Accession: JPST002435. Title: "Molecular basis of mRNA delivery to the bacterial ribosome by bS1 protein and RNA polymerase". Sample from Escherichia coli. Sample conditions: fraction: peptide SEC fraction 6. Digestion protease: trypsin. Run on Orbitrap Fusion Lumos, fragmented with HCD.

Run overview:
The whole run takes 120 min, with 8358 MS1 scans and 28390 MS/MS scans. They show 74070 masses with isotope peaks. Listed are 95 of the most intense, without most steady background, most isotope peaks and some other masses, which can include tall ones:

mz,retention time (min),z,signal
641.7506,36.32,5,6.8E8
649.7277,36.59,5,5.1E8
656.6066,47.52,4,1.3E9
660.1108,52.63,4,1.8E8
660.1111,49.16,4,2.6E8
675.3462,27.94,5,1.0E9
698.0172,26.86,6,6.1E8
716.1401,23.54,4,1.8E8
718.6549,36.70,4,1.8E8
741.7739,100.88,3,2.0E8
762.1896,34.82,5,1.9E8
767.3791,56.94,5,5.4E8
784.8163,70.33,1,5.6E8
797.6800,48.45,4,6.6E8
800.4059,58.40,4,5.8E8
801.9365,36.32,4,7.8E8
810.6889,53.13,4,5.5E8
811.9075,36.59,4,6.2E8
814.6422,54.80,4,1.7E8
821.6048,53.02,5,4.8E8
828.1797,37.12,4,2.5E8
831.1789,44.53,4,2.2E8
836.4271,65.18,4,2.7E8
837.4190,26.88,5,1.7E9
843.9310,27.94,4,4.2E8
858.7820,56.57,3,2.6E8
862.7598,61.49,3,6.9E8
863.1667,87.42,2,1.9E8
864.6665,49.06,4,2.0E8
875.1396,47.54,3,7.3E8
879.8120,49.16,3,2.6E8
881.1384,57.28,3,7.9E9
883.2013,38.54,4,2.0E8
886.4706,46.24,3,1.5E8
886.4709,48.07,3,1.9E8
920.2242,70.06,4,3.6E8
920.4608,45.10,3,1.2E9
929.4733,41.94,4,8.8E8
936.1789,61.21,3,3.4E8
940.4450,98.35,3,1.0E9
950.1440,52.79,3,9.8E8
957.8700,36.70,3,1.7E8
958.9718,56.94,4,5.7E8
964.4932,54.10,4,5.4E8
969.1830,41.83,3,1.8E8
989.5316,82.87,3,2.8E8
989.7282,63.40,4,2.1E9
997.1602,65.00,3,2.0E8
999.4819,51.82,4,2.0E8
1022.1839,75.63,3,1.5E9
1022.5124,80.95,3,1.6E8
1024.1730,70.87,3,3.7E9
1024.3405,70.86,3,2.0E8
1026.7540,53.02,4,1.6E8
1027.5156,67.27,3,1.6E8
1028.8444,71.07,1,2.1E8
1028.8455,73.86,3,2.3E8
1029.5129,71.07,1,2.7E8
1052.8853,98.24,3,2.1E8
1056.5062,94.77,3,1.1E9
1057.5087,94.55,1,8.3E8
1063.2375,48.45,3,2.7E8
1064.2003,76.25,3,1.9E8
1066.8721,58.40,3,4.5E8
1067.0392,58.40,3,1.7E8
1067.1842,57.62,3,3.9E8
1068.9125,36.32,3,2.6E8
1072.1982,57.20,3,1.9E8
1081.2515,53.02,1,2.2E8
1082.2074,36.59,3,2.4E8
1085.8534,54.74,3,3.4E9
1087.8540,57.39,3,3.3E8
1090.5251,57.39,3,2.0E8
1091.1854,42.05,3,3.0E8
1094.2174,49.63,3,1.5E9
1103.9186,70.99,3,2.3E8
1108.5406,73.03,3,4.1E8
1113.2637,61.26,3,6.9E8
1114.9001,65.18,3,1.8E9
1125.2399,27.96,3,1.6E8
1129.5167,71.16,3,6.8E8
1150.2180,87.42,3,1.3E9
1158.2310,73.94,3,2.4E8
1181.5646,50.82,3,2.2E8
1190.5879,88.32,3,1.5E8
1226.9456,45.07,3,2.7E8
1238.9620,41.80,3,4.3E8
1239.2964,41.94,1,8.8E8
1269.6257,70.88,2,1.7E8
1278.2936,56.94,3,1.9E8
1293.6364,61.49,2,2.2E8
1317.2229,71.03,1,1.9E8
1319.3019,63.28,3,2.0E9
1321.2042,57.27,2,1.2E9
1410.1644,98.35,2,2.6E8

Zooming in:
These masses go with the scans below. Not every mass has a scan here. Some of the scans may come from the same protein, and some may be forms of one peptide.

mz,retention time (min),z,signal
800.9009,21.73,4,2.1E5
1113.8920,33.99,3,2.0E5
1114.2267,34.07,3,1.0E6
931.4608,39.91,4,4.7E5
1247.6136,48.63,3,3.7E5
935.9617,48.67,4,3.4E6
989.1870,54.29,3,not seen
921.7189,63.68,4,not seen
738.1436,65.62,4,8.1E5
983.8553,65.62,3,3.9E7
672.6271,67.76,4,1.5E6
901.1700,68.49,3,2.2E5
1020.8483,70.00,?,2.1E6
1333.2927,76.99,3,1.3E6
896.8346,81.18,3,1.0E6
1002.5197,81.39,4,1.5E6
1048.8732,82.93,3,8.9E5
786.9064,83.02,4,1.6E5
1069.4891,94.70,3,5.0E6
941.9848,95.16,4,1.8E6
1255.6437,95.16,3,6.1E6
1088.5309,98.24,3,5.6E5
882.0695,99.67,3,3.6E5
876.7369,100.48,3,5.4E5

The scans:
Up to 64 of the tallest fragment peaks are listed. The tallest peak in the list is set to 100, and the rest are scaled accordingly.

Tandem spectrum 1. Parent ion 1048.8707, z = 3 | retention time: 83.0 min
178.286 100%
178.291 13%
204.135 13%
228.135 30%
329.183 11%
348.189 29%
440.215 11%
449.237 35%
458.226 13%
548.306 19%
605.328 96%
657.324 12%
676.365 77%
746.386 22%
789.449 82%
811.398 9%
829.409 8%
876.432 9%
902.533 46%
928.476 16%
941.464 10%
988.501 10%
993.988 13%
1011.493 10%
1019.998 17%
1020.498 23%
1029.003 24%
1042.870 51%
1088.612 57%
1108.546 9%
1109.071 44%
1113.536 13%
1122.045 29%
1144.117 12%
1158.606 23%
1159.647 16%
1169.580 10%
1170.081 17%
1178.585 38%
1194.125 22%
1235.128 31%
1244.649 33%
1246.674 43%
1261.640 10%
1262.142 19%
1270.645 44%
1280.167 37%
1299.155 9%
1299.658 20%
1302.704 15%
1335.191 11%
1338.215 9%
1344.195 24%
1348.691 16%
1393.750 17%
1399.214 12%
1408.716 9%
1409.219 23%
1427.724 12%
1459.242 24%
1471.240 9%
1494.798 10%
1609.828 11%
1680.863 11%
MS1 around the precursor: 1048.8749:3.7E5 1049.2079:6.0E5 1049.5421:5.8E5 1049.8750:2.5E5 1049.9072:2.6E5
Ion assignments: 204.14 y2+ +GK, 348.19 y4+ +GS, 449.24 y5+ +T, 548.31 y6+ +V, 605.33 y7+ +G, 676.37 y8+ +A, 789.45 y9+ +L, 902.53 y10+ +L, 1088.61 y11+ +W, 1159.65 y12+ +A, 1246.67 y13+ +S, 1393.75 y14+ +F, 1494.80 y15+ +T, 1609.83 y16+ +D, 1680.86 y17+ +A, 988.50 y20++ +HSA, 1109.07 y23++ +GAI, 1158.61 y24++ +V, 1194.13 y25++ +A, 1244.65 y26++ +T, 1280.17 y27++ +A, 1344.20 y28++ +Q, 1408.72 y29++ +E, 1459.24 y30++ +T, 228.14 b2+ +LN, 329.18 b3+ +T, 458.23 b4+ +E, 657.32 b6+ +QA, 829.41 b8+ +TA, 928.48 b9+ +V, 876.43 b18++, 1029.00 b21++ +FSA, 1122.05 b22++ +W, 1178.59 b23++ +L, 1235.13 b24++ +L, 1270.65 b25++ +A, 1299.16 b26++ +G, 1348.69 b27++ +V, 1399.21 b28++ +T, 1427.72 b29++ +G, 1471.24 b30++ +S, 1335.19 y28-H2O++, 440.22 b4-H2O+, 811.40 b8-H2O+, 941.46 b19-NH3++, 1020.00 b21-H2O++, 1020.50 b21-NH3++, 1113.54 b22-NH3++, 1169.58 b23-H2O++, 1170.08 b23-NH3++, 1261.64 b25-H2O++, 1262.14 b25-NH3++, 1042.87 parent-H2O+++, 1299.66 b26++ isotope, 1409.22 y29++ isotope
Best hit: LNTEQATAVGAIHSAADTFSAWLLAGVTGSGK
Confidence: 99%

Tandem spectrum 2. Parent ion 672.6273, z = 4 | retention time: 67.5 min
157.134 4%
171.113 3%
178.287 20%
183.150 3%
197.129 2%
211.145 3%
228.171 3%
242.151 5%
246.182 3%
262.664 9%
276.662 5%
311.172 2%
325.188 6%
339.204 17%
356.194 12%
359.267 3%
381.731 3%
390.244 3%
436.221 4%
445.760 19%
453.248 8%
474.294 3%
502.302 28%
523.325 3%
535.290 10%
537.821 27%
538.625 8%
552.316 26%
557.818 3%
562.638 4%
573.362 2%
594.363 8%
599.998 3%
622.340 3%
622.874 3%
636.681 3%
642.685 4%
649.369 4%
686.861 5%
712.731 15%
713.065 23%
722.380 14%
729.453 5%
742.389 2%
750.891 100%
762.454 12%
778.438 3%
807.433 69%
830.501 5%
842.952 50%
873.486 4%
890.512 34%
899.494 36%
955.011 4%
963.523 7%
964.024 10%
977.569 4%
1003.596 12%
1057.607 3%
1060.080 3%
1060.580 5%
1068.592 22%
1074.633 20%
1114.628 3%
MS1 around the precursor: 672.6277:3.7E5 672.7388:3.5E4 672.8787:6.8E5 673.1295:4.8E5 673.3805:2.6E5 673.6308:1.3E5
Ion assignments: 246.18 y2+ +VK, 359.27 y3+ +L, 474.29 y4+ +D, 573.36 y5+ +V, 729.45 y7+ +GV, 830.50 y8+ +T, 977.57 y9+ +F, 1114.63 y10+ +H, 557.82 y10++, 622.34 y11++ +E, 686.86 y12++ +E, 722.38 y13++ +A, 750.89 y14++ +G, 807.43 y15++ +I, 538.63 y15+++, 842.95 y16++ +A, 899.49 y17++ +L, 600.00 y17+++, 963.52 y18++ +Q, 642.69 y18+++, 1068.59 y20++ +PL, 712.73 y20+++, 171.11 b2+ +LG, 242.15 b3+ +A, 356.19 b4+ +N, 453.25 b5+ +P, 552.32 b6+ +V, 649.37 b7+ +P, 762.45 b8+ +L, 890.51 b9+ +Q, 1003.60 b10+ +L, 1074.63 b11+ +A, 228.17 y2-H2O+, 955.01 y18-NH3++, 1060.08 y20-NH3++, 436.22 b5-NH3+, 535.29 b6-NH3+, 873.49 b9-NH3+, 1057.61 b11-NH3+, 183.15 int(PL-CO), 197.13 int(PV), 211.15 int(PL), 311.17 int(NPV), 339.20 int(PLQ), 523.33 int(PLQLA), 713.07 y20+++ isotope, 964.02 y18++ isotope, 1060.58 y20-NH3++ isotope
Best hit: LGANPVPLQLAIGAEEHFTGVVDLVK
Confidence: 99%

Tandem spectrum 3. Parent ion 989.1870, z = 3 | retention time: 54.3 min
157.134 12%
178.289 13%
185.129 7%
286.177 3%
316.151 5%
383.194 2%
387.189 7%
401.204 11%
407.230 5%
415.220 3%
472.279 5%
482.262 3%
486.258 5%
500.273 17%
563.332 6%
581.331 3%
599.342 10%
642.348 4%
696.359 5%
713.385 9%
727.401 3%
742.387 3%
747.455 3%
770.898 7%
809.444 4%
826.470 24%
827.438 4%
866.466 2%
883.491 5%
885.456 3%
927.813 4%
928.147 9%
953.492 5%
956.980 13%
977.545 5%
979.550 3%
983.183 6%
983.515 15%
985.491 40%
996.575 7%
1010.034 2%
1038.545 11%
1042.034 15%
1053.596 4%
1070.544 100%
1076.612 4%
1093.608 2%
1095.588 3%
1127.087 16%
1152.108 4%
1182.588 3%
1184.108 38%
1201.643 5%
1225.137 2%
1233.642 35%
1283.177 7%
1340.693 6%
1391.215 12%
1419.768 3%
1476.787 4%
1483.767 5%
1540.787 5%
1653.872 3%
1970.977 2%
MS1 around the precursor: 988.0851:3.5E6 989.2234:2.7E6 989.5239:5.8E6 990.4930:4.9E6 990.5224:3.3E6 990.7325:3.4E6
Ion assignments: 407.23 y3+ +PYK, 563.33 y4+ +R, 747.46 y6+ +AL, 977.55 y8+ +TE, 1076.61 y9+ +V, 1483.77 y12+ +PYM[Oxidation], 742.39 y12++, 1540.79 y13+ +G, 770.90 y13++, 1653.87 y14+ +L, 827.44 y14++, 956.98 y17++ +GSD, 985.49 y18++ +G, 1042.03 y19++ +I, 1070.54 y20++ +G, 1127.09 y21++ +I, 1184.11 y22++ +N, 1233.64 y23++ +V, 1283.18 y24++ +V, 1340.69 y25++ +D, 1391.22 y26++ +T, 927.81 y26+++, 185.13 b2+ +AI, 286.18 b3+ +T, 401.20 b4+ +D, 500.27 b5+ +V, 599.34 b6+ +V, 713.39 b7+ +N, 826.47 b8+ +I, 883.49 b9+ +G, 996.58 b10+ +I, 1053.60 b11+ +G, 1419.77 y12-CH4SO+, 1476.79 y13-CH4SO+, 953.49 y18-CH4SO++, 1010.03 y19-CH4SO++, 1038.55 y20-CH4SO++, 1152.11 y22-CH4SO++, 1201.64 y23-CH4SO++, 1225.14 y23-NH3++, 383.19 b4-H2O+, 482.26 b5-H2O+, 581.33 b6-H2O+, 696.36 b7-NH3+, 809.44 b8-NH3+, 866.47 b9-NH3+, 979.55 b10-NH3+, 157.13 a2+, 472.28 a5+, 983.18 parent-H2O+++, 983.52 parent-NH3+++, 316.15 int(TDV), 415.22 int(TDVV), 928.15 y26+++ isotope
Best hit: AITDVVNIGIGGSDLGPYM[Oxidation]VTEALRPYK
Confidence: 99%

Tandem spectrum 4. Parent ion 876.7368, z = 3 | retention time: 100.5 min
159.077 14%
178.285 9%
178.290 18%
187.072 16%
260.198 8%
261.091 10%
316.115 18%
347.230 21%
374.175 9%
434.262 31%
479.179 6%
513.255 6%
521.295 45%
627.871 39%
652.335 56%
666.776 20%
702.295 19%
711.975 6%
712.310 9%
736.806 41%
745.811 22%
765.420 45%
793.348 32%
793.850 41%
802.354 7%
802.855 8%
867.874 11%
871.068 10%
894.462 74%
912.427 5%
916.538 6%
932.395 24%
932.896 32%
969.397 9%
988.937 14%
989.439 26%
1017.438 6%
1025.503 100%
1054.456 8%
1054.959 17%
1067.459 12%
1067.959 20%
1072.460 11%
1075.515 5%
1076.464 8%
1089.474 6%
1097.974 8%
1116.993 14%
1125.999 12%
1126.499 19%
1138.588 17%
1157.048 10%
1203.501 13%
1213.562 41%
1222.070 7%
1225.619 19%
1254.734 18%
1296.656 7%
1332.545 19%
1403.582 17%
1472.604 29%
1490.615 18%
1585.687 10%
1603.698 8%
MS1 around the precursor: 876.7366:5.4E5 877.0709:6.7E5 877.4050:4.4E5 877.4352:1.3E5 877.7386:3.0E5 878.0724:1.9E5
Ion assignments: 260.20 y2+ +LK, 347.23 y3+ +S, 434.26 y4+ +S, 521.30 y5+ +S, 652.34 y6+ +M, 765.42 y7+ +L, 894.46 y8+ +E, 1025.50 y9+ +M, 513.26 y9++, 1138.59 y10+ +L, 1225.62 y11+ +S, 1296.66 y12+ +A, 1075.52 y19++, 1157.05 y20++ +Y, 187.07 b2+ +DA, 316.12 b3+ +E, 479.18 b4+ +Y, 1072.46 b9+, 1203.50 b10+ +M, 1332.55 b11+ +E, 666.78 b11++, 1403.58 b12+ +A, 702.30 b12++, 1490.62 b13+ +S, 745.81 b13++, 1603.70 b14+ +L, 802.35 b14++, 867.87 b15++ +M, 932.40 b16++ +E, 988.94 b17++ +L, 1054.46 b18++ +M, 1097.97 b19++ +S, 1472.60 b13-H2O+, 736.81 b13-H2O++, 1585.69 b14-H2O+, 793.35 b14-H2O++, 159.08 a2+, 871.07 parent-NH3+++, 261.09 int(EM), 374.18 int(LME), 793.85 b14-H2O++ isotope, 802.86 b14++ isotope, 932.90 b16++ isotope, 989.44 b17++ isotope, 1054.96 b18++ isotope
Best hit: DAEYDLVHEMEASLMELMSSSLK
Confidence: 99%

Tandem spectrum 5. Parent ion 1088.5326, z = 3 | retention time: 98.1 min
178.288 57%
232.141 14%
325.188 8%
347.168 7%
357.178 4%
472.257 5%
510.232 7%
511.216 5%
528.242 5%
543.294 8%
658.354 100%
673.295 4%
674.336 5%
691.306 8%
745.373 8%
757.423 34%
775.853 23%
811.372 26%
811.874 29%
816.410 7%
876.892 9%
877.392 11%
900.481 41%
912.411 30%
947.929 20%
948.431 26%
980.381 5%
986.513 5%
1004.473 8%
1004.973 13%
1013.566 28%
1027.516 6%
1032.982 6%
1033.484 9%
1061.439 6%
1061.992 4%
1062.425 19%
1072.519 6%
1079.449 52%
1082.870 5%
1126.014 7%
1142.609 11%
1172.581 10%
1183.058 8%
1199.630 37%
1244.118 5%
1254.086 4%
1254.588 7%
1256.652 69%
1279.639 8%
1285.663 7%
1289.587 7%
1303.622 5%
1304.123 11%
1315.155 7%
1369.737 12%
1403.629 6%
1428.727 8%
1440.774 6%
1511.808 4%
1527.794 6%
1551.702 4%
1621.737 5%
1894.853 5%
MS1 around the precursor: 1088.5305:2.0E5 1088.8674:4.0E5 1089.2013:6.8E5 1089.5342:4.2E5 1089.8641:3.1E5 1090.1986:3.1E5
Ion assignments: 232.14 y2+ +GR, 347.17 y3+ +D, 658.35 y6+ +PTL, 757.42 y7+ +V, 900.48 y8+ +E[Methyl], 1013.57 y9+ +I, 1142.61 y10+ +E, 1199.63 y11+ +G, 1256.65 y12+ +G, 1369.74 y13+ +L, 1440.77 y14+ +A, 1511.81 y15+ +A, 528.24 b5+, 691.31 b6+ +Y, 980.38 b8+ +C[Carbamidomethyl]E, 1079.45 b9+ +V, 1289.59 b11+ +PI, 1403.63 b12+ +N, 1621.74 b14+ +FA, 1894.85 b17+ +MAA, 543.29 y5-H2O+, 510.23 b5-H2O+, 511.22 b5-NH3+, 673.30 b6-H2O+, 1061.44 b9-H2O+, 1062.43 b9-NH3+, 325.19 int(PIN), 357.18 int(LGGE), 472.26 int(PINF), 674.34 int(PINFAM)
Best hit: EGNNLYC[Carbamidomethyl]EVPINFAMAALGGEIE[Methyl]VPTLDGR
Confidence: 90%

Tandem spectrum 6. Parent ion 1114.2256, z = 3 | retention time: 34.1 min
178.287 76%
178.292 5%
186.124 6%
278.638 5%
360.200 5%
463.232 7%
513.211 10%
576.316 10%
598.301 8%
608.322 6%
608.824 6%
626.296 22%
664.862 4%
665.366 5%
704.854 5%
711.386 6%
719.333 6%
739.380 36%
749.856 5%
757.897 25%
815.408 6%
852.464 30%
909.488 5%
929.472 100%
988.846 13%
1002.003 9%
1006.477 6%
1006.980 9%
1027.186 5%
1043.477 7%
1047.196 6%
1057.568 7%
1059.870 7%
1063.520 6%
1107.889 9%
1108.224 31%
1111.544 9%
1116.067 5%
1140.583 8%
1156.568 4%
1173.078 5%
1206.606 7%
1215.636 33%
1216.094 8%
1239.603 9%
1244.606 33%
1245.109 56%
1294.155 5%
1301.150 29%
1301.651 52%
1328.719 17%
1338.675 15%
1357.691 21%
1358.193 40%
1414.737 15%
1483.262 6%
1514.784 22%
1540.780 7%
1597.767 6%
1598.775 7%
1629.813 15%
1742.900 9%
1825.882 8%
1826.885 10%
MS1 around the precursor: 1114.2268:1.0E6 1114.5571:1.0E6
Ion assignments: 360.20 y3+ +NAR, 719.33 y6+ +TEE, 929.47 y8+ +PL, 1057.57 y9+ +K, 1215.64 y11+ +TG, 608.32 y11++, 1328.72 y12+ +I, 664.86 y12++, 1514.78 y14+ +GE, 757.90 y14++, 1629.81 y15+ +D, 815.41 y15++, 1742.90 y16+ +L, 1216.09 y22++, 1244.61 y23++ +G, 1301.15 y24++ +I, 1357.69 y25++ +I, 988.85 y27+++ +HL, 1027.19 y28+++ +D, 513.21 b4+, 626.30 b5+ +L, 739.38 b6+ +I, 852.46 b7+ +I, 909.49 b8+ +G, 1111.54 b10+ +SD, 1239.60 b11+ +Q, 1338.68 b12+ +V, 749.86 b13++ +C[Carbamidomethyl], 1597.77 b14+ +V, 1825.88 b16+ +LD, 1006.48 b18++ +GE, 598.30 a5+, 711.39 a6+, 1107.89 parent-H2O+++, 1108.22 parent-NH3+++, 186.12 int(GK), 463.23 int(PDHL), 576.32 int(PDHLI), 608.82 y11++ isotope, 665.37 y12++ isotope, 1006.98 b18++ isotope, 1245.11 y23++ isotope, 1301.65 y24++ isotope, 1358.19 y25++ isotope, 1598.78 b14+ isotope, 1826.89 b16+ isotope
Best hit: YPDHLIIGSDQVC[Carbamidomethyl]VLDGEITGKPLTEENAR picked at isotope +1
Confidence: 90%

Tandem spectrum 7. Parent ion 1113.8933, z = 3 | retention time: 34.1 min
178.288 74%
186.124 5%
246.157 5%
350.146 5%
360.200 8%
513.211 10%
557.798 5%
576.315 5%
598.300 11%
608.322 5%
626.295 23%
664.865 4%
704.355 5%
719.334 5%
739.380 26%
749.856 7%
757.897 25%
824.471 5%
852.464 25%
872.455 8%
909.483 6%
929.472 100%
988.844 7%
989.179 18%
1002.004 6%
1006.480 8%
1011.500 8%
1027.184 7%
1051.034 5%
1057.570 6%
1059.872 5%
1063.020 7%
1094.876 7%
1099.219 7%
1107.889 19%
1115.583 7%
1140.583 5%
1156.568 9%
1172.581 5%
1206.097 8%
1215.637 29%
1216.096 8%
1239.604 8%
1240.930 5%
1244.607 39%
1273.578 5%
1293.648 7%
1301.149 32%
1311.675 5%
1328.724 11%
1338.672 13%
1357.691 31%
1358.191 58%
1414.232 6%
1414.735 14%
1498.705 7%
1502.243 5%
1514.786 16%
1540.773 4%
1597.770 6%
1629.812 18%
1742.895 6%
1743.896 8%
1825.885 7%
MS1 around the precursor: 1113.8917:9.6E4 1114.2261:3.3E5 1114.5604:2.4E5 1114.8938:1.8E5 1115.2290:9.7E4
Ion assignments: 246.16 y2+ +AR, 360.20 y3+ +N, 719.33 y6+ +TEE, 929.47 y8+ +PL, 1057.57 y9+ +K, 557.80 y10++ +G, 1215.64 y11+ +T, 608.32 y11++, 1328.72 y12+ +I, 664.87 y12++, 1514.79 y14+ +GE, 757.90 y14++, 1629.81 y15+ +D, 1742.90 y16+ +L, 1051.03 y19++ +VC[Carbamidomethyl]V, 1172.58 y21++ +DQ, 1216.10 y22++ +S, 1244.61 y23++ +G, 1301.15 y24++ +I, 1357.69 y25++ +I, 1414.23 y26++ +L, 988.84 y27+++ +H, 1027.18 y28+++ +D, 513.21 b4+, 626.30 b5+ +L, 739.38 b6+ +I, 852.46 b7+ +I, 909.48 b8+ +G, 1239.60 b11+ +SDQ, 1338.67 b12+ +V, 1498.71 b13+ +C[Carbamidomethyl], 749.86 b13++, 1597.77 b14+ +V, 1825.89 b16+ +LD, 1006.48 b18++ +GE, 1063.02 b19++ +I, 1206.10 b22++ +TGK, 598.30 a5+, 824.47 a7+, 1107.89 parent-H2O+++, 186.12 int(GK), 350.15 int(PDH), 576.32 int(PDHLI), 989.18 y27+++ isotope, 1358.19 y25++ isotope, 1414.74 y26++ isotope, 1743.90 y16+ isotope
Best hit: YPDHLIIGSDQVC[Carbamidomethyl]VLDGEITGKPLTEENAR
Confidence: 99%

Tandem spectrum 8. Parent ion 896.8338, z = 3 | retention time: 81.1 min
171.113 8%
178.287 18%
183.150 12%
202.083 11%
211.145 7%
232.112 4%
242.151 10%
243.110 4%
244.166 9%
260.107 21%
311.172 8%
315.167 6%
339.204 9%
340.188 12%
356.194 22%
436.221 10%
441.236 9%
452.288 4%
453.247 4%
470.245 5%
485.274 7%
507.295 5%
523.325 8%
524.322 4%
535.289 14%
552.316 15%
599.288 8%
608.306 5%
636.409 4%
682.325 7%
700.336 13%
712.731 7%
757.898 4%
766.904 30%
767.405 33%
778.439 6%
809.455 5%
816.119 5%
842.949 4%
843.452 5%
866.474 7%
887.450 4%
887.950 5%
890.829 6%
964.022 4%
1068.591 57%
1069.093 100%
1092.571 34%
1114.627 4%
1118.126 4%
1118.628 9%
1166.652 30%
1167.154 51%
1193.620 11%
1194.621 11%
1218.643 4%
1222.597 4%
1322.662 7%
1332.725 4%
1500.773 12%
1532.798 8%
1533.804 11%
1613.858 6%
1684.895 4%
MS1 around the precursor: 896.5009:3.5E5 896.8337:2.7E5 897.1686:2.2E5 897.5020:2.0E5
Ion assignments: 1114.63 y10+, 1500.77 y14+, 1613.86 y15+ +I, 1684.90 y16+ +A, 842.95 y16++, 1068.59 y20++, 1118.13 y21++ +V, 1166.65 y22++ +P, 816.12 y23+++ +N, 171.11 b2+ +LG, 242.15 b3+ +A, 356.19 b4+ +N, 453.25 b5+ +P, 552.32 b6+ +V, 436.22 b5-NH3+, 535.29 b6-NH3+, 524.32 a6+, 890.83 parent-NH3+++, 243.11 int(GAN), 311.17 int(NPV), 339.20 int(PLQ), 452.29 int(PLQL), 523.33 int(PLQLA), 636.41 int(PLQLAI), 843.45 y16++ isotope, 1069.09 y20++ isotope, 1118.63 y21++ isotope, 1167.15 y22++ isotope
Best hit: LGANPVPLQLAIGAEEHFTGVVDLVK picked at isotope +1
Confidence: 90%

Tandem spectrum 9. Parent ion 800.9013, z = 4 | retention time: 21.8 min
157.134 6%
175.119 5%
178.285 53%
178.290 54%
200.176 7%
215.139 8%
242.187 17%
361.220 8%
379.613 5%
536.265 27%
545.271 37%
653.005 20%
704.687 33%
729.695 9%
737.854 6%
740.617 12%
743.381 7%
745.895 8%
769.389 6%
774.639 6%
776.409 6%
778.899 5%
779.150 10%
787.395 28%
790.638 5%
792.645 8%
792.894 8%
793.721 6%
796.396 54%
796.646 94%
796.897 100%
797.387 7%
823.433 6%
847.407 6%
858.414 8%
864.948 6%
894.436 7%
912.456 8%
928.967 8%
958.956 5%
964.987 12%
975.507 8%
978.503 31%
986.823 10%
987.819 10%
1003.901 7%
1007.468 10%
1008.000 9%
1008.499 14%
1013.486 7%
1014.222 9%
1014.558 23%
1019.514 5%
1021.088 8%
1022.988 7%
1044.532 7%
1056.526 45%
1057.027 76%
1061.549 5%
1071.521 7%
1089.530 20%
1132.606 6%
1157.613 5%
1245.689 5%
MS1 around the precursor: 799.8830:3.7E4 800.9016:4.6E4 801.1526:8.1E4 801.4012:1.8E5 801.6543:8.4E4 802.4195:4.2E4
Ion assignments: none made
Best hit: unknown

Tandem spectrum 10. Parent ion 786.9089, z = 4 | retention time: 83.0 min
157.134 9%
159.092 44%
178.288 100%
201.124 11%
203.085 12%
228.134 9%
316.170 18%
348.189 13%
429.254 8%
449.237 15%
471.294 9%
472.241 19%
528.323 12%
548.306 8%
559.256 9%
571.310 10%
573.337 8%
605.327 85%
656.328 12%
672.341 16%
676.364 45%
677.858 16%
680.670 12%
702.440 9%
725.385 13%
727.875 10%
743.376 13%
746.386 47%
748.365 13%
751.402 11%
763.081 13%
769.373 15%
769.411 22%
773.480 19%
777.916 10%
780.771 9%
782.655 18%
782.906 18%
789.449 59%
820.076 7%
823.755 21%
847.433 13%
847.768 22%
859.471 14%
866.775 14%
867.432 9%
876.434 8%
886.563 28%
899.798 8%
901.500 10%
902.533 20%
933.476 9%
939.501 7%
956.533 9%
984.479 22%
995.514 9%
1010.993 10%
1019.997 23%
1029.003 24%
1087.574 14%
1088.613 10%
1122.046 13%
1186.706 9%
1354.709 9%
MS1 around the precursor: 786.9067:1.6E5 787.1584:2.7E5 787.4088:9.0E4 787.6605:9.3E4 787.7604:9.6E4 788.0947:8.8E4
The same neutral mass as scan 1, at another charge and at about the same time. Shared peaks include scan 1's y4+, y5+, y6+, y7+, y8+, y9+, y10+ and y11+.
Ion assignments: 348.19 y4+, 449.24 y5+ +T, 548.31 y6+ +V, 605.33 y7+ +G, 676.36 y8+ +A, 789.45 y9+ +L, 902.53 y10+ +L, 1088.61 y11+ +W, 228.13 b2+ +LN, 876.43 b18++, 1029.00 b21++ +FSA, 1122.05 b22++ +W, 867.43 b18-H2O++, 984.48 b20-H2O++, 1020.00 b21-H2O++, 782.66 parent-NH3++++, 159.09 Imm-W, 782.91 parent-NH3++++ isotope
Best hit: LNTEQATAVGAIHSAADTFSAWLLAGVTGSGK
Confidence: 90%

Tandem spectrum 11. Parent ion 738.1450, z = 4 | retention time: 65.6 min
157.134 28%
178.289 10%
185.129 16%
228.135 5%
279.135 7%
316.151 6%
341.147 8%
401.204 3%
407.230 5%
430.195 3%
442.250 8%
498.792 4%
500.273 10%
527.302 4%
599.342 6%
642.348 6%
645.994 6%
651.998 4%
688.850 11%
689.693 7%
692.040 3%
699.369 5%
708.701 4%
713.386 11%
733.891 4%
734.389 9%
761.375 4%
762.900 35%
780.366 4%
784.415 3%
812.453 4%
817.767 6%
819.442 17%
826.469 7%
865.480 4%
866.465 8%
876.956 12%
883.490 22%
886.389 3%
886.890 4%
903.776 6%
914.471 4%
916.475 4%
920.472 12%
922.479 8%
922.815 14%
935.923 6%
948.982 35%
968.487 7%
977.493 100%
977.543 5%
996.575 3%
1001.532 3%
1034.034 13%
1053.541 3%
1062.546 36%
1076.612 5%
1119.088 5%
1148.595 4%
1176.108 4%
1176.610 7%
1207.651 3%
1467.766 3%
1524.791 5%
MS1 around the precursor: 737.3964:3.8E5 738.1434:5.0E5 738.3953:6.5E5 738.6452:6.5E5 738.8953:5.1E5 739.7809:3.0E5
Relative to scan 3, this peptide measures about 15.99 Da lighter. The peaks in common include scan 3's b6+, b7+, b8+, b9+, b10+, y3+, y8+ and y9+. Moved by the same mass, divided by the ion's charge: scan 3's y12+ to 1467.77, y12++ to 734.39, y13+ to 1524.79, y13++ to 762.90, y14++ to 819.44.
Ion assignments: 407.23 y3+ +PYK, 977.54 y8+, 1076.61 y9+ +V, 1207.65 y10+ +M, 1467.77 y12+ +PY, 734.39 y12++, 1524.79 y13+ +G, 762.90 y13++, 819.44 y14++ +L, 876.96 y15++ +D, 920.47 y16++ +S, 948.98 y17++ +G, 977.49 y18++ +G, 652.00 y18+++, 1034.03 y19++ +I, 689.69 y19+++, 1062.55 y20++ +G, 708.70 y20+++, 1119.09 y21++ +I, 1176.11 y22++ +N, 784.42 y22+++, 922.48 y26+++, 185.13 b2+ +AI, 401.20 b4+ +TD, 500.27 b5+ +V, 599.34 b6+ +V, 713.39 b7+ +N, 826.47 b8+ +I, 883.49 b9+ +G, 996.58 b10+ +I, 968.49 y18-H2O++, 1053.54 y20-H2O++, 865.48 b9-H2O+, 866.47 b9-NH3+, 157.13 a2+, 733.89 parent-NH3++++, 228.14 int(NI), 316.15 int(TDV), 922.82 y26+++ isotope, 1176.61 y22++ isotope
Best hit: AITDVVNIGIGGSDLGPYMVTEALRPYK
Confidence: 99%

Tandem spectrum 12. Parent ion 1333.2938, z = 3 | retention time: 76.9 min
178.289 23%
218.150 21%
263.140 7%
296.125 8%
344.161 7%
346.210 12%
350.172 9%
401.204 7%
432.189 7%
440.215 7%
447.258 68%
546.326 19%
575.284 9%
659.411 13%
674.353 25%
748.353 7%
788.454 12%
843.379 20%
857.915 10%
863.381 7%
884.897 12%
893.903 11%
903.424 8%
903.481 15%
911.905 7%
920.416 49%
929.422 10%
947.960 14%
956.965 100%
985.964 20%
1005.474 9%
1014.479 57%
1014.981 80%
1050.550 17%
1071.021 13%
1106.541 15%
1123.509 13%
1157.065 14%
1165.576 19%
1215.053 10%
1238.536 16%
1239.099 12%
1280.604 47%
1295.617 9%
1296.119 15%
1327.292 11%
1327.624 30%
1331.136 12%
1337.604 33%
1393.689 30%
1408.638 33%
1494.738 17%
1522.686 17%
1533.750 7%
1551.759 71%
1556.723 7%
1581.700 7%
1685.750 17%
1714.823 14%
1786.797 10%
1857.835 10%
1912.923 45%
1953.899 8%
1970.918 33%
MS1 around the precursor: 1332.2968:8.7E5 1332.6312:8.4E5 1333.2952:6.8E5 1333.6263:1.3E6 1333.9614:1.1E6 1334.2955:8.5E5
Ion assignments: 1337.60 b12+, 1408.64 b13+ +A, 1522.69 b14+ +N, 1685.75 b15+ +Y, 843.38 b15++, 1953.90 y35-NH3++
Best hit: AFEHTAAYDSMIANYFGSM[Oxidation]VPAYHGESKEAAGRFPR picked at isotope +3
Confidence: 55%

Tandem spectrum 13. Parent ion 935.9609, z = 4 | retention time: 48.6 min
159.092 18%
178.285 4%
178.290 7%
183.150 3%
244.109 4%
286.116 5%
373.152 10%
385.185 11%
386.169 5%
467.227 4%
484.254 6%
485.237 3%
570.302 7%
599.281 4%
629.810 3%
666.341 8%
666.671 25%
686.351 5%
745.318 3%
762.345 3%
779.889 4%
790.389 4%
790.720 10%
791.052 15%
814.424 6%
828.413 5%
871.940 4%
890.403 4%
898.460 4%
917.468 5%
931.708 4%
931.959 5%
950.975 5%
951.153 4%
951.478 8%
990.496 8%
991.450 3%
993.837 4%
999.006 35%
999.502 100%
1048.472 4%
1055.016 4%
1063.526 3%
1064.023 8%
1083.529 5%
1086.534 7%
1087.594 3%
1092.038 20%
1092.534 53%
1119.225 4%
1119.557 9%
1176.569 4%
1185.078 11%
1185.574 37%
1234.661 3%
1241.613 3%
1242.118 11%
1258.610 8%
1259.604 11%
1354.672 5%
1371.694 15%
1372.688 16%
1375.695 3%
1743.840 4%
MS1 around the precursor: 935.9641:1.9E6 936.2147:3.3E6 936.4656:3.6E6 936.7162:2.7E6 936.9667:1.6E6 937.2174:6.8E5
Ion assignments: 570.30 y5+, 1087.59 y9+, 1234.66 y10+ +F, 814.42 y14++, 871.94 y15++ +N[Deamidated], 950.98 y17++ +GT, 999.50 y18++ +P, 666.67 y18+++, 1064.02 y19++ +E, 1092.53 y20++ +G, 1185.57 y21++ +W, 790.72 y21+++, 1242.12 y22++ +I, 828.41 y22+++, 898.46 y24+++ +PI, 1375.70 y25++ +G, 917.47 y25+++, 951.15 y26+++ +T, 993.84 y27+++ +Q, 1086.53 y29+++ +DY, 1119.56 y30+++ +V, 286.12 b3+ +NGN, 385.19 b4+ +V, 484.25 b5+ +V, 599.28 b6+ +D, 762.35 b7+ +Y, 890.40 b8+ +Q, 991.45 b9+ +T, 1048.47 b10+ +G, 1258.61 b12+ +PI, 1371.69 b13+ +I, 1743.84 b16+ +WGE, 990.50 y18-H2O++, 1055.02 y19-H2O++, 1083.53 y20-H2O++, 1176.57 y21-H2O++, 467.23 b5-NH3+, 745.32 b7-NH3+, 1354.67 b13-NH3+, 931.71 parent-NH3++++, 244.11 int(WG), 373.15 int(WGE), 159.09 Imm-W, 791.05 y21+++ isotope, 931.96 parent-NH3++++ isotope, 951.48 y26+++ isotope, 1259.60 b12+ isotope, 1372.69 b13+ isotope
Best hit: NGNVVDYQTGPIIWGEPGTN[Deamidated]GQHAFYQLIHQGTK
Confidence: 98%

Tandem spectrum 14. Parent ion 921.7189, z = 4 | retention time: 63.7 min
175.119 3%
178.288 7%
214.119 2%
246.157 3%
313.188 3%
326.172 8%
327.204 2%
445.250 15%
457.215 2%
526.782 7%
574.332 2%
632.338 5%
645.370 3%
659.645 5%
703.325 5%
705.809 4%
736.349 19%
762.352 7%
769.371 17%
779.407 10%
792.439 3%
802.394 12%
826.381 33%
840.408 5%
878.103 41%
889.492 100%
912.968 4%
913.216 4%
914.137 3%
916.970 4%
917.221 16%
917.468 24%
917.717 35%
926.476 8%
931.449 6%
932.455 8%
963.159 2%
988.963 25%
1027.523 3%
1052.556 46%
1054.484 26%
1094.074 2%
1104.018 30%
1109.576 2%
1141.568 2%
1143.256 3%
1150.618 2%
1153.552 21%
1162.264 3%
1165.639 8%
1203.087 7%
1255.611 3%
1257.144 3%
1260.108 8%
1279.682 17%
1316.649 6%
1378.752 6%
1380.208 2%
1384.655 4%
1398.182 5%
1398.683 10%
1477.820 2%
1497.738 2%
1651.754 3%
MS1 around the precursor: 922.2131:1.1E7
Ion assignments: 175.12 y1+ +R, 246.16 y2+ +A, 574.33 y5+ +QTV, 645.37 y6+ +A, 792.44 y7+ +F, 889.49 y8+ +P, 445.25 y8++, 1052.56 y9+ +Y, 526.78 y9++, 1165.64 y10+ +L, 1279.68 y11+ +N, 1378.75 y12+ +V, 1477.82 y13+ +V, 457.22 b4+, 705.81 b12++, 762.35 b13++ +I, 1651.75 b14+ +Q, 826.38 b14++, 931.45 b16++ +PI, 988.96 b17++ +D, 659.65 b17+++, 1054.48 b18++ +M, 703.33 b18+++, 1104.02 b19++ +V, 736.35 b19+++, 1153.55 b20++ +V, 769.37 b20+++, 1203.09 b21++ +V, 802.39 b21+++, 1260.11 b22++ +N, 840.41 b22+++, 1316.65 b23++ +L, 878.10 b23+++, 1398.18 b24++ +Y, 932.46 b24+++, 917.22 parent-H2O++++, 917.47 parent-NH3++++, 214.12 int(VN), 313.19 int(VVN), 326.17 int(PID), 327.20 int(VNL), 917.72 parent-NH3++++ isotope, 1398.68 b24++ isotope
Best hit: RGQDDAIMEEHQIQPIDMVVVNLYPFAQTVAR
Confidence: 99%

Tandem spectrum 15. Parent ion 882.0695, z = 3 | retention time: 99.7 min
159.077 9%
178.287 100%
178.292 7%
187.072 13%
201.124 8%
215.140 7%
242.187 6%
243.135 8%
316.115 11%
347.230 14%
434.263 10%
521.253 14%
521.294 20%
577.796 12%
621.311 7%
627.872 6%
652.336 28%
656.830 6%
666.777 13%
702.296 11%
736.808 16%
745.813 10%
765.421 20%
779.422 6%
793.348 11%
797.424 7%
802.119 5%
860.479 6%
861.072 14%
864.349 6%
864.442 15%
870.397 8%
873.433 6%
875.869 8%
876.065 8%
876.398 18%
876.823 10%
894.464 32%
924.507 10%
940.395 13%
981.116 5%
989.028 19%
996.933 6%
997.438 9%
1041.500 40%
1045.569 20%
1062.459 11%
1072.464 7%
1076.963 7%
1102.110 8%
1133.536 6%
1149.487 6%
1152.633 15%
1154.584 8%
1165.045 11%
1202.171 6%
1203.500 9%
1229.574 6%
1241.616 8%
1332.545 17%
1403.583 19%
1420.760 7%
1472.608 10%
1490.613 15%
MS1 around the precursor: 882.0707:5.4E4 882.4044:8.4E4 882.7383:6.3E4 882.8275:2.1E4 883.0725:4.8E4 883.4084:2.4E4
Against scan 4, this peptide measures about 16.00 Da heavier. The peaks in common include that scan's b13+, b13++, y3+, y4+, y5+, y6+, y7+ and y8+. Shifted by that mass, divided by the ion's charge: that scan's b15++ to 875.87, b16++ to 940.40, b17++ to 996.93, b18++ to 1062.46, y9+ to 1041.50.
Ion assignments: 347.23 y3+ +SLK, 434.26 y4+ +S, 521.29 y5+ +S, 652.34 y6+ +M, 765.42 y7+ +L, 894.46 y8+ +E, 1041.50 y9+ +M[Oxidation], 521.25 y9++, 1154.58 y10+ +L, 577.80 y10++, 1241.62 y11+ +S, 621.31 y11++, 656.83 y12++ +A, 1165.05 y20++, 1229.57 y21++ +E, 187.07 b2+ +DA, 316.12 b3+ +E, 1072.46 b9+, 1203.50 b10+ +M, 1332.55 b11+ +E, 666.78 b11++, 1403.58 b12+ +A, 702.30 b12++, 1490.61 b13+ +S, 745.81 b13++, 875.87 b15++ +LM[Oxidation], 940.40 b16++ +E, 996.93 b17++ +L, 1062.46 b18++ +M, 1149.49 b20++ +SS, 242.19 y2-H2O+, 1472.61 b13-H2O+, 736.81 b13-H2O++, 793.35 b14-H2O++, 159.08 a2+, 876.07 parent-H2O+++, 876.40 parent-NH3+++, 201.12 int(SL), 215.14 int(EL-CO), 243.14 int(EL), 997.44 b17++ isotope
Best hit: DAEYDLVHEMEASLM[Oxidation]ELMSSSLK
Confidence: 99%

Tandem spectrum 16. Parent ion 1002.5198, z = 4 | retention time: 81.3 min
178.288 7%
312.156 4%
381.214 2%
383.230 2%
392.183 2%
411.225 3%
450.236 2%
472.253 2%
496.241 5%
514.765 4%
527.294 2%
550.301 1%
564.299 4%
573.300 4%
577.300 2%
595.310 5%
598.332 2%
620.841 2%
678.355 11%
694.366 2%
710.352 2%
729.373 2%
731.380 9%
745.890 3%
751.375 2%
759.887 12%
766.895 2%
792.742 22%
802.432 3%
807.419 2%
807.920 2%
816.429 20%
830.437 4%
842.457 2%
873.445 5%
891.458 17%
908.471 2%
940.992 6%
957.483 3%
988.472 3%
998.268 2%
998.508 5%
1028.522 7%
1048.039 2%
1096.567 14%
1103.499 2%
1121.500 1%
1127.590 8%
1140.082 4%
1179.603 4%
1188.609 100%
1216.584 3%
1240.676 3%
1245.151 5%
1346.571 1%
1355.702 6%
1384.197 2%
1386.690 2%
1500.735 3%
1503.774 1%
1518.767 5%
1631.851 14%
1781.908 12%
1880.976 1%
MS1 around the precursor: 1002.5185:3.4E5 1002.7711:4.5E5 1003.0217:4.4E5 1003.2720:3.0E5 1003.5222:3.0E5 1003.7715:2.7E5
Ion assignments: 472.25 y4+, 573.30 y5+ +T, 816.43 y7+ +KD, 873.45 y8+ +G, 988.47 y9+ +D, 1103.50 y10+ +D, 1216.58 y11+ +L, 1386.69 y13+ +GI, 1500.74 y14+ +N, 807.42 y15++ +I, 1781.91 y17+ +PA, 891.46 y17++, 1880.98 y18+ +V, 940.99 y18++, 998.51 y19++ +D, 1048.04 y20++ +V, 1096.57 y21++ +P, 731.38 y21+++, 1140.08 y22++ +S, 1188.61 y23++ +P, 792.74 y23+++, 1245.15 y24++ +L, 830.44 y24+++, 1384.20 y26++ +DY, 527.29 b5+, 598.33 b6+ +A, 729.37 b7+ +M, 842.46 b8+ +L, 957.48 b9+ +D, 1028.52 b10+ +A, 514.77 b10++, 1127.59 b11+ +V, 564.30 b11++, 1240.68 b12+ +I, 620.84 b12++, 1355.70 b13+ +D, 678.36 b13++, 1518.77 b14+ +Y, 759.89 b14++, 1631.85 b15+ +L, 908.47 b17++ +PS, 1179.60 y23-H2O++, 751.38 b14-NH3++, 807.92 b15-NH3++, 998.27 parent-NH3++++, 312.16 int(PVD), 381.21 int(PSPV), 392.18 int(IDY), 411.23 int(PVDV), 496.24 int(PSPVD), 595.31 int(PSPVDV)
Best hit: NKGVQAMLDAVIDYLPSPVDVPAINGILDDGKDTPAER
Confidence: 99%

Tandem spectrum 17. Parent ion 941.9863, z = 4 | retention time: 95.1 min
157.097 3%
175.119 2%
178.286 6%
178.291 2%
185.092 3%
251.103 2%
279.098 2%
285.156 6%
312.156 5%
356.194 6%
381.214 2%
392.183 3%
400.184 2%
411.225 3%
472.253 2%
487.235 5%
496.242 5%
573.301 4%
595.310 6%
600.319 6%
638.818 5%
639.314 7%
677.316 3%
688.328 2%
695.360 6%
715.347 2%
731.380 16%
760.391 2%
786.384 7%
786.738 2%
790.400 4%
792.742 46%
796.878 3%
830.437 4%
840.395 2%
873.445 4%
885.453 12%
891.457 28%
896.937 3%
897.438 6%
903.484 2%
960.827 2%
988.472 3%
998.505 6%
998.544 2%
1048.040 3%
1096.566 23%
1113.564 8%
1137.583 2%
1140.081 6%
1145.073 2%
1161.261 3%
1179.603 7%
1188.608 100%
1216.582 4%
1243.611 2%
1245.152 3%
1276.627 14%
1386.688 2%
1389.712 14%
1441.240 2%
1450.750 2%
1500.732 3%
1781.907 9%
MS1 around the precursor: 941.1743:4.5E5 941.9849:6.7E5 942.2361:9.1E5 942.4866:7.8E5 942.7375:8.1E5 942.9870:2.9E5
Against scan 16, the neutral mass is about 242.13 Da lighter. Recurring here: that scan's y20++, y21++, y21+++, y22++, y23++, y23+++, y24++ and y24+++. Moved by the same mass: scan 16's b5+ to 285.16 (b3+ here), b6+ to 356.19 (b4+ here), b7+ to 487.24 (b5+ here), b8+ to 600.32 (b6+ here), b9+ to 715.35 (b7+ here).
Ion assignments: 175.12 y1+ +R, 472.25 y4+ +PAE, 573.30 y5+ +T, 688.33 y6+ +D, 873.45 y8+ +GK, 988.47 y9+ +D, 1216.58 y11+ +LD, 1386.69 y13+ +GI, 1500.73 y14+ +N, 1781.91 y17+ +PAI, 891.46 y17++, 998.51 y19++ +DV, 1048.04 y20++ +V, 1096.57 y21++ +P, 731.38 y21+++, 1140.08 y22++ +S, 760.39 y22+++, 1188.61 y23++ +P, 792.74 y23+++, 1245.15 y24++ +L, 830.44 y24+++, 960.83 y27+++ +IDY, 157.10 b2+ +GV, 285.16 b3+ +Q, 356.19 b4+ +A, 487.24 b5+ +M, 600.32 b6+ +L, 715.35 b7+ +D, 786.38 b8+ +A, 885.45 b9+ +V, 998.54 b10+ +I, 1113.56 b11+ +D, 1276.63 b12+ +Y, 1389.71 b13+ +L, 1179.60 y23-H2O++, 185.09 int(PS), 251.10 int(DY-CO), 279.10 int(DY), 312.16 int(PVD), 381.21 int(PSPV), 392.18 int(IDY), 411.23 int(PVDV), 496.24 int(PSPVD), 595.31 int(PSPVDV)
Best hit: GVQAMLDAVIDYLPSPVDVPAINGILDDGKDTPAER
Confidence: 99%

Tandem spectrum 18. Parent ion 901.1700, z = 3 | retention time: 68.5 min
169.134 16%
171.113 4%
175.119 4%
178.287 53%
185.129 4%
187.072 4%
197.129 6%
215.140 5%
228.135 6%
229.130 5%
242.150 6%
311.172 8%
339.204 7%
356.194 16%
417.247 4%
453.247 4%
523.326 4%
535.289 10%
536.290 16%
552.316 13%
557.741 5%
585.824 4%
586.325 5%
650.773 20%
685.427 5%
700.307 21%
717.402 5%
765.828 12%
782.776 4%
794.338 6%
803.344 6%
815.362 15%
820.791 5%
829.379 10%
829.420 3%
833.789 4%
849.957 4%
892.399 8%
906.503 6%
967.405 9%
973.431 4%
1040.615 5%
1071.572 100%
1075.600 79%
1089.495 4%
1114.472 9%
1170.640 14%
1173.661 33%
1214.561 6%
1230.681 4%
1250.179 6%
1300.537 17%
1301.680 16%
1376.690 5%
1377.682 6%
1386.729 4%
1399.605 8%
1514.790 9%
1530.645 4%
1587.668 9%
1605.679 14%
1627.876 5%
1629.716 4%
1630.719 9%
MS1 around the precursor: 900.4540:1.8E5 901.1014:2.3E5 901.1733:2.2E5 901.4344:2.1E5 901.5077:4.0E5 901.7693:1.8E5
Ion assignments: none made
Best hit: not identified

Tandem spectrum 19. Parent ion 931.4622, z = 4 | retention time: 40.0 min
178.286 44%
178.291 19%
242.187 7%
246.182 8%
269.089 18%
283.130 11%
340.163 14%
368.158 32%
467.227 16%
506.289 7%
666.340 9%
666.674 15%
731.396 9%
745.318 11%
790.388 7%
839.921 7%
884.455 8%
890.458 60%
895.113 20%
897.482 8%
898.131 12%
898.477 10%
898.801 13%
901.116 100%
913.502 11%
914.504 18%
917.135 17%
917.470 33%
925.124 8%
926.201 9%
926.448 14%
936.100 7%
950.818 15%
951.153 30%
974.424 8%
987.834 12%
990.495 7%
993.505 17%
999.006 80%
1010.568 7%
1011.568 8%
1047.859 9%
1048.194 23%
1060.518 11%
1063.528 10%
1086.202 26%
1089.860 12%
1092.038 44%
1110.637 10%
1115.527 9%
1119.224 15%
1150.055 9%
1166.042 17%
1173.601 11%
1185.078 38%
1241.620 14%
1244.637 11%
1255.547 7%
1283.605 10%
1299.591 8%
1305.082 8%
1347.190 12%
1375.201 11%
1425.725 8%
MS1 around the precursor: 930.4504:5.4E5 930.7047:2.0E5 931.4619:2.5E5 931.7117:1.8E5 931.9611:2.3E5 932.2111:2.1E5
Ion assignments: 999.01 y18++, 666.34 y18+++, 1063.53 y19++ +E, 1092.04 y20++ +G, 1185.08 y21++ +W, 790.39 y21+++, 1241.62 y22++ +I, 898.13 y24+++ +PI, 1375.20 y25++ +G, 917.14 y25+++, 1425.73 y26++ +T, 950.82 y26+++, 993.51 y27+++ +Q, 1047.86 y28+++ +Y, 1086.20 y29+++ +D, 1119.22 y30+++ +V, 269.09 b3+ +N[Ammonia-loss]GN, 368.16 b4+ +V, 467.23 b5+ +V, 745.32 b7+ +DY, 974.42 b9+ +QT, 990.50 y18-NH3++, 340.16 a4+, 666.67 y18+++ isotope, 917.47 y25+++ isotope, 951.15 y26+++ isotope, 1048.19 y28+++ isotope
Best hit: N[Ammonia-loss]GNVVDYQTGPIIWGEPGTNGQHAFYQLIHQGTK
Confidence: 20%
Lower-ranked matches: NGN[Ammonia-loss]VVDYQTGPIIWGEPGTNGQHAFYQLIHQGTK (20%)

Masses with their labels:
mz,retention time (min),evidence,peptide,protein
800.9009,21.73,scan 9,not assigned,-
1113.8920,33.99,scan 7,YPDHLIIGSDQVC[Carbamidomethyl]VLDGEITGKPLTEENAR,yceF
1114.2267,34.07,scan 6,YPDHLIIGSDQVC[Carbamidomethyl]VLDGEITGKPLTEENAR picked at isotope +1,yceF
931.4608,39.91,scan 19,N[Ammonia-loss]GNVVDYQTGPIIWGEPGTNGQHAFYQLIHQGTK (only a guess),"pgi, if the peptide is right"
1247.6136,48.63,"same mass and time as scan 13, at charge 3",NGNVVDYQTGPIIWGEPGTN[Deamidated]GQHAFYQLIHQGTK,pgi
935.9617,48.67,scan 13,NGNVVDYQTGPIIWGEPGTN[Deamidated]GQHAFYQLIHQGTK,pgi
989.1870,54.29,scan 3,AITDVVNIGIGGSDLGPYM[Oxidation]VTEALRPYK,pgi
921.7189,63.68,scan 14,RGQDDAIMEEHQIQPIDMVVVNLYPFAQTVAR,purH
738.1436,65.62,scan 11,AITDVVNIGIGGSDLGPYMVTEALRPYK,pgi
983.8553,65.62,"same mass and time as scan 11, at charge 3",AITDVVNIGIGGSDLGPYMVTEALRPYK,pgi
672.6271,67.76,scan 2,LGANPVPLQLAIGAEEHFTGVVDLVK,fusA
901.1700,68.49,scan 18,not assigned,-
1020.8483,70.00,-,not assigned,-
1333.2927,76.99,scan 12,AFEHTAAYDSMIANYFGSM[Oxidation]VPAYHGESKEAAGRFPR picked at isotope +3 (uncertain),"purH, if the peptide is right"
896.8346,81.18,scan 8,LGANPVPLQLAIGAEEHFTGVVDLVK picked at isotope +1,fusA
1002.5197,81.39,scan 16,NKGVQAMLDAVIDYLPSPVDVPAINGILDDGKDTPAER,fusA
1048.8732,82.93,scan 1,LNTEQATAVGAIHSAADTFSAWLLAGVTGSGK,priA
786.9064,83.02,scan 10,LNTEQATAVGAIHSAADTFSAWLLAGVTGSGK,priA
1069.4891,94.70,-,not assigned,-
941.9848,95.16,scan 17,GVQAMLDAVIDYLPSPVDVPAINGILDDGKDTPAER,fusA
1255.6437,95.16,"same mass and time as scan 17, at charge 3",GVQAMLDAVIDYLPSPVDVPAINGILDDGKDTPAER,fusA
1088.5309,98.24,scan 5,EGNNLYC[Carbamidomethyl]EVPINFAMAALGGEIE[Methyl]VPTLDGR,dnaJ
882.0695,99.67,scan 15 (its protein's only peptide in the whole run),DAEYDLVHEMEASLM[Oxidation]ELMSSSLK,ppk (rests on one peptide)
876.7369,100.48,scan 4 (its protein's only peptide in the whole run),DAEYDLVHEMEASLMELMSSSLK,ppk (rests on one peptide)

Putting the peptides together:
- Scans 2, 8, 16 and 17: 3 peptides of Elongation factor G (fusA, P0A6N0). These scans cover residues 162-187 and 272-309 of its 704 residues.
- Scans 3, 11 and 13: 2 peptides of Glucose-6-phosphate isomerase (pgi, P0A6T2). These scans cover residues 146-173 and 364-397 of its 549 residues. Scan 19 may belong here too.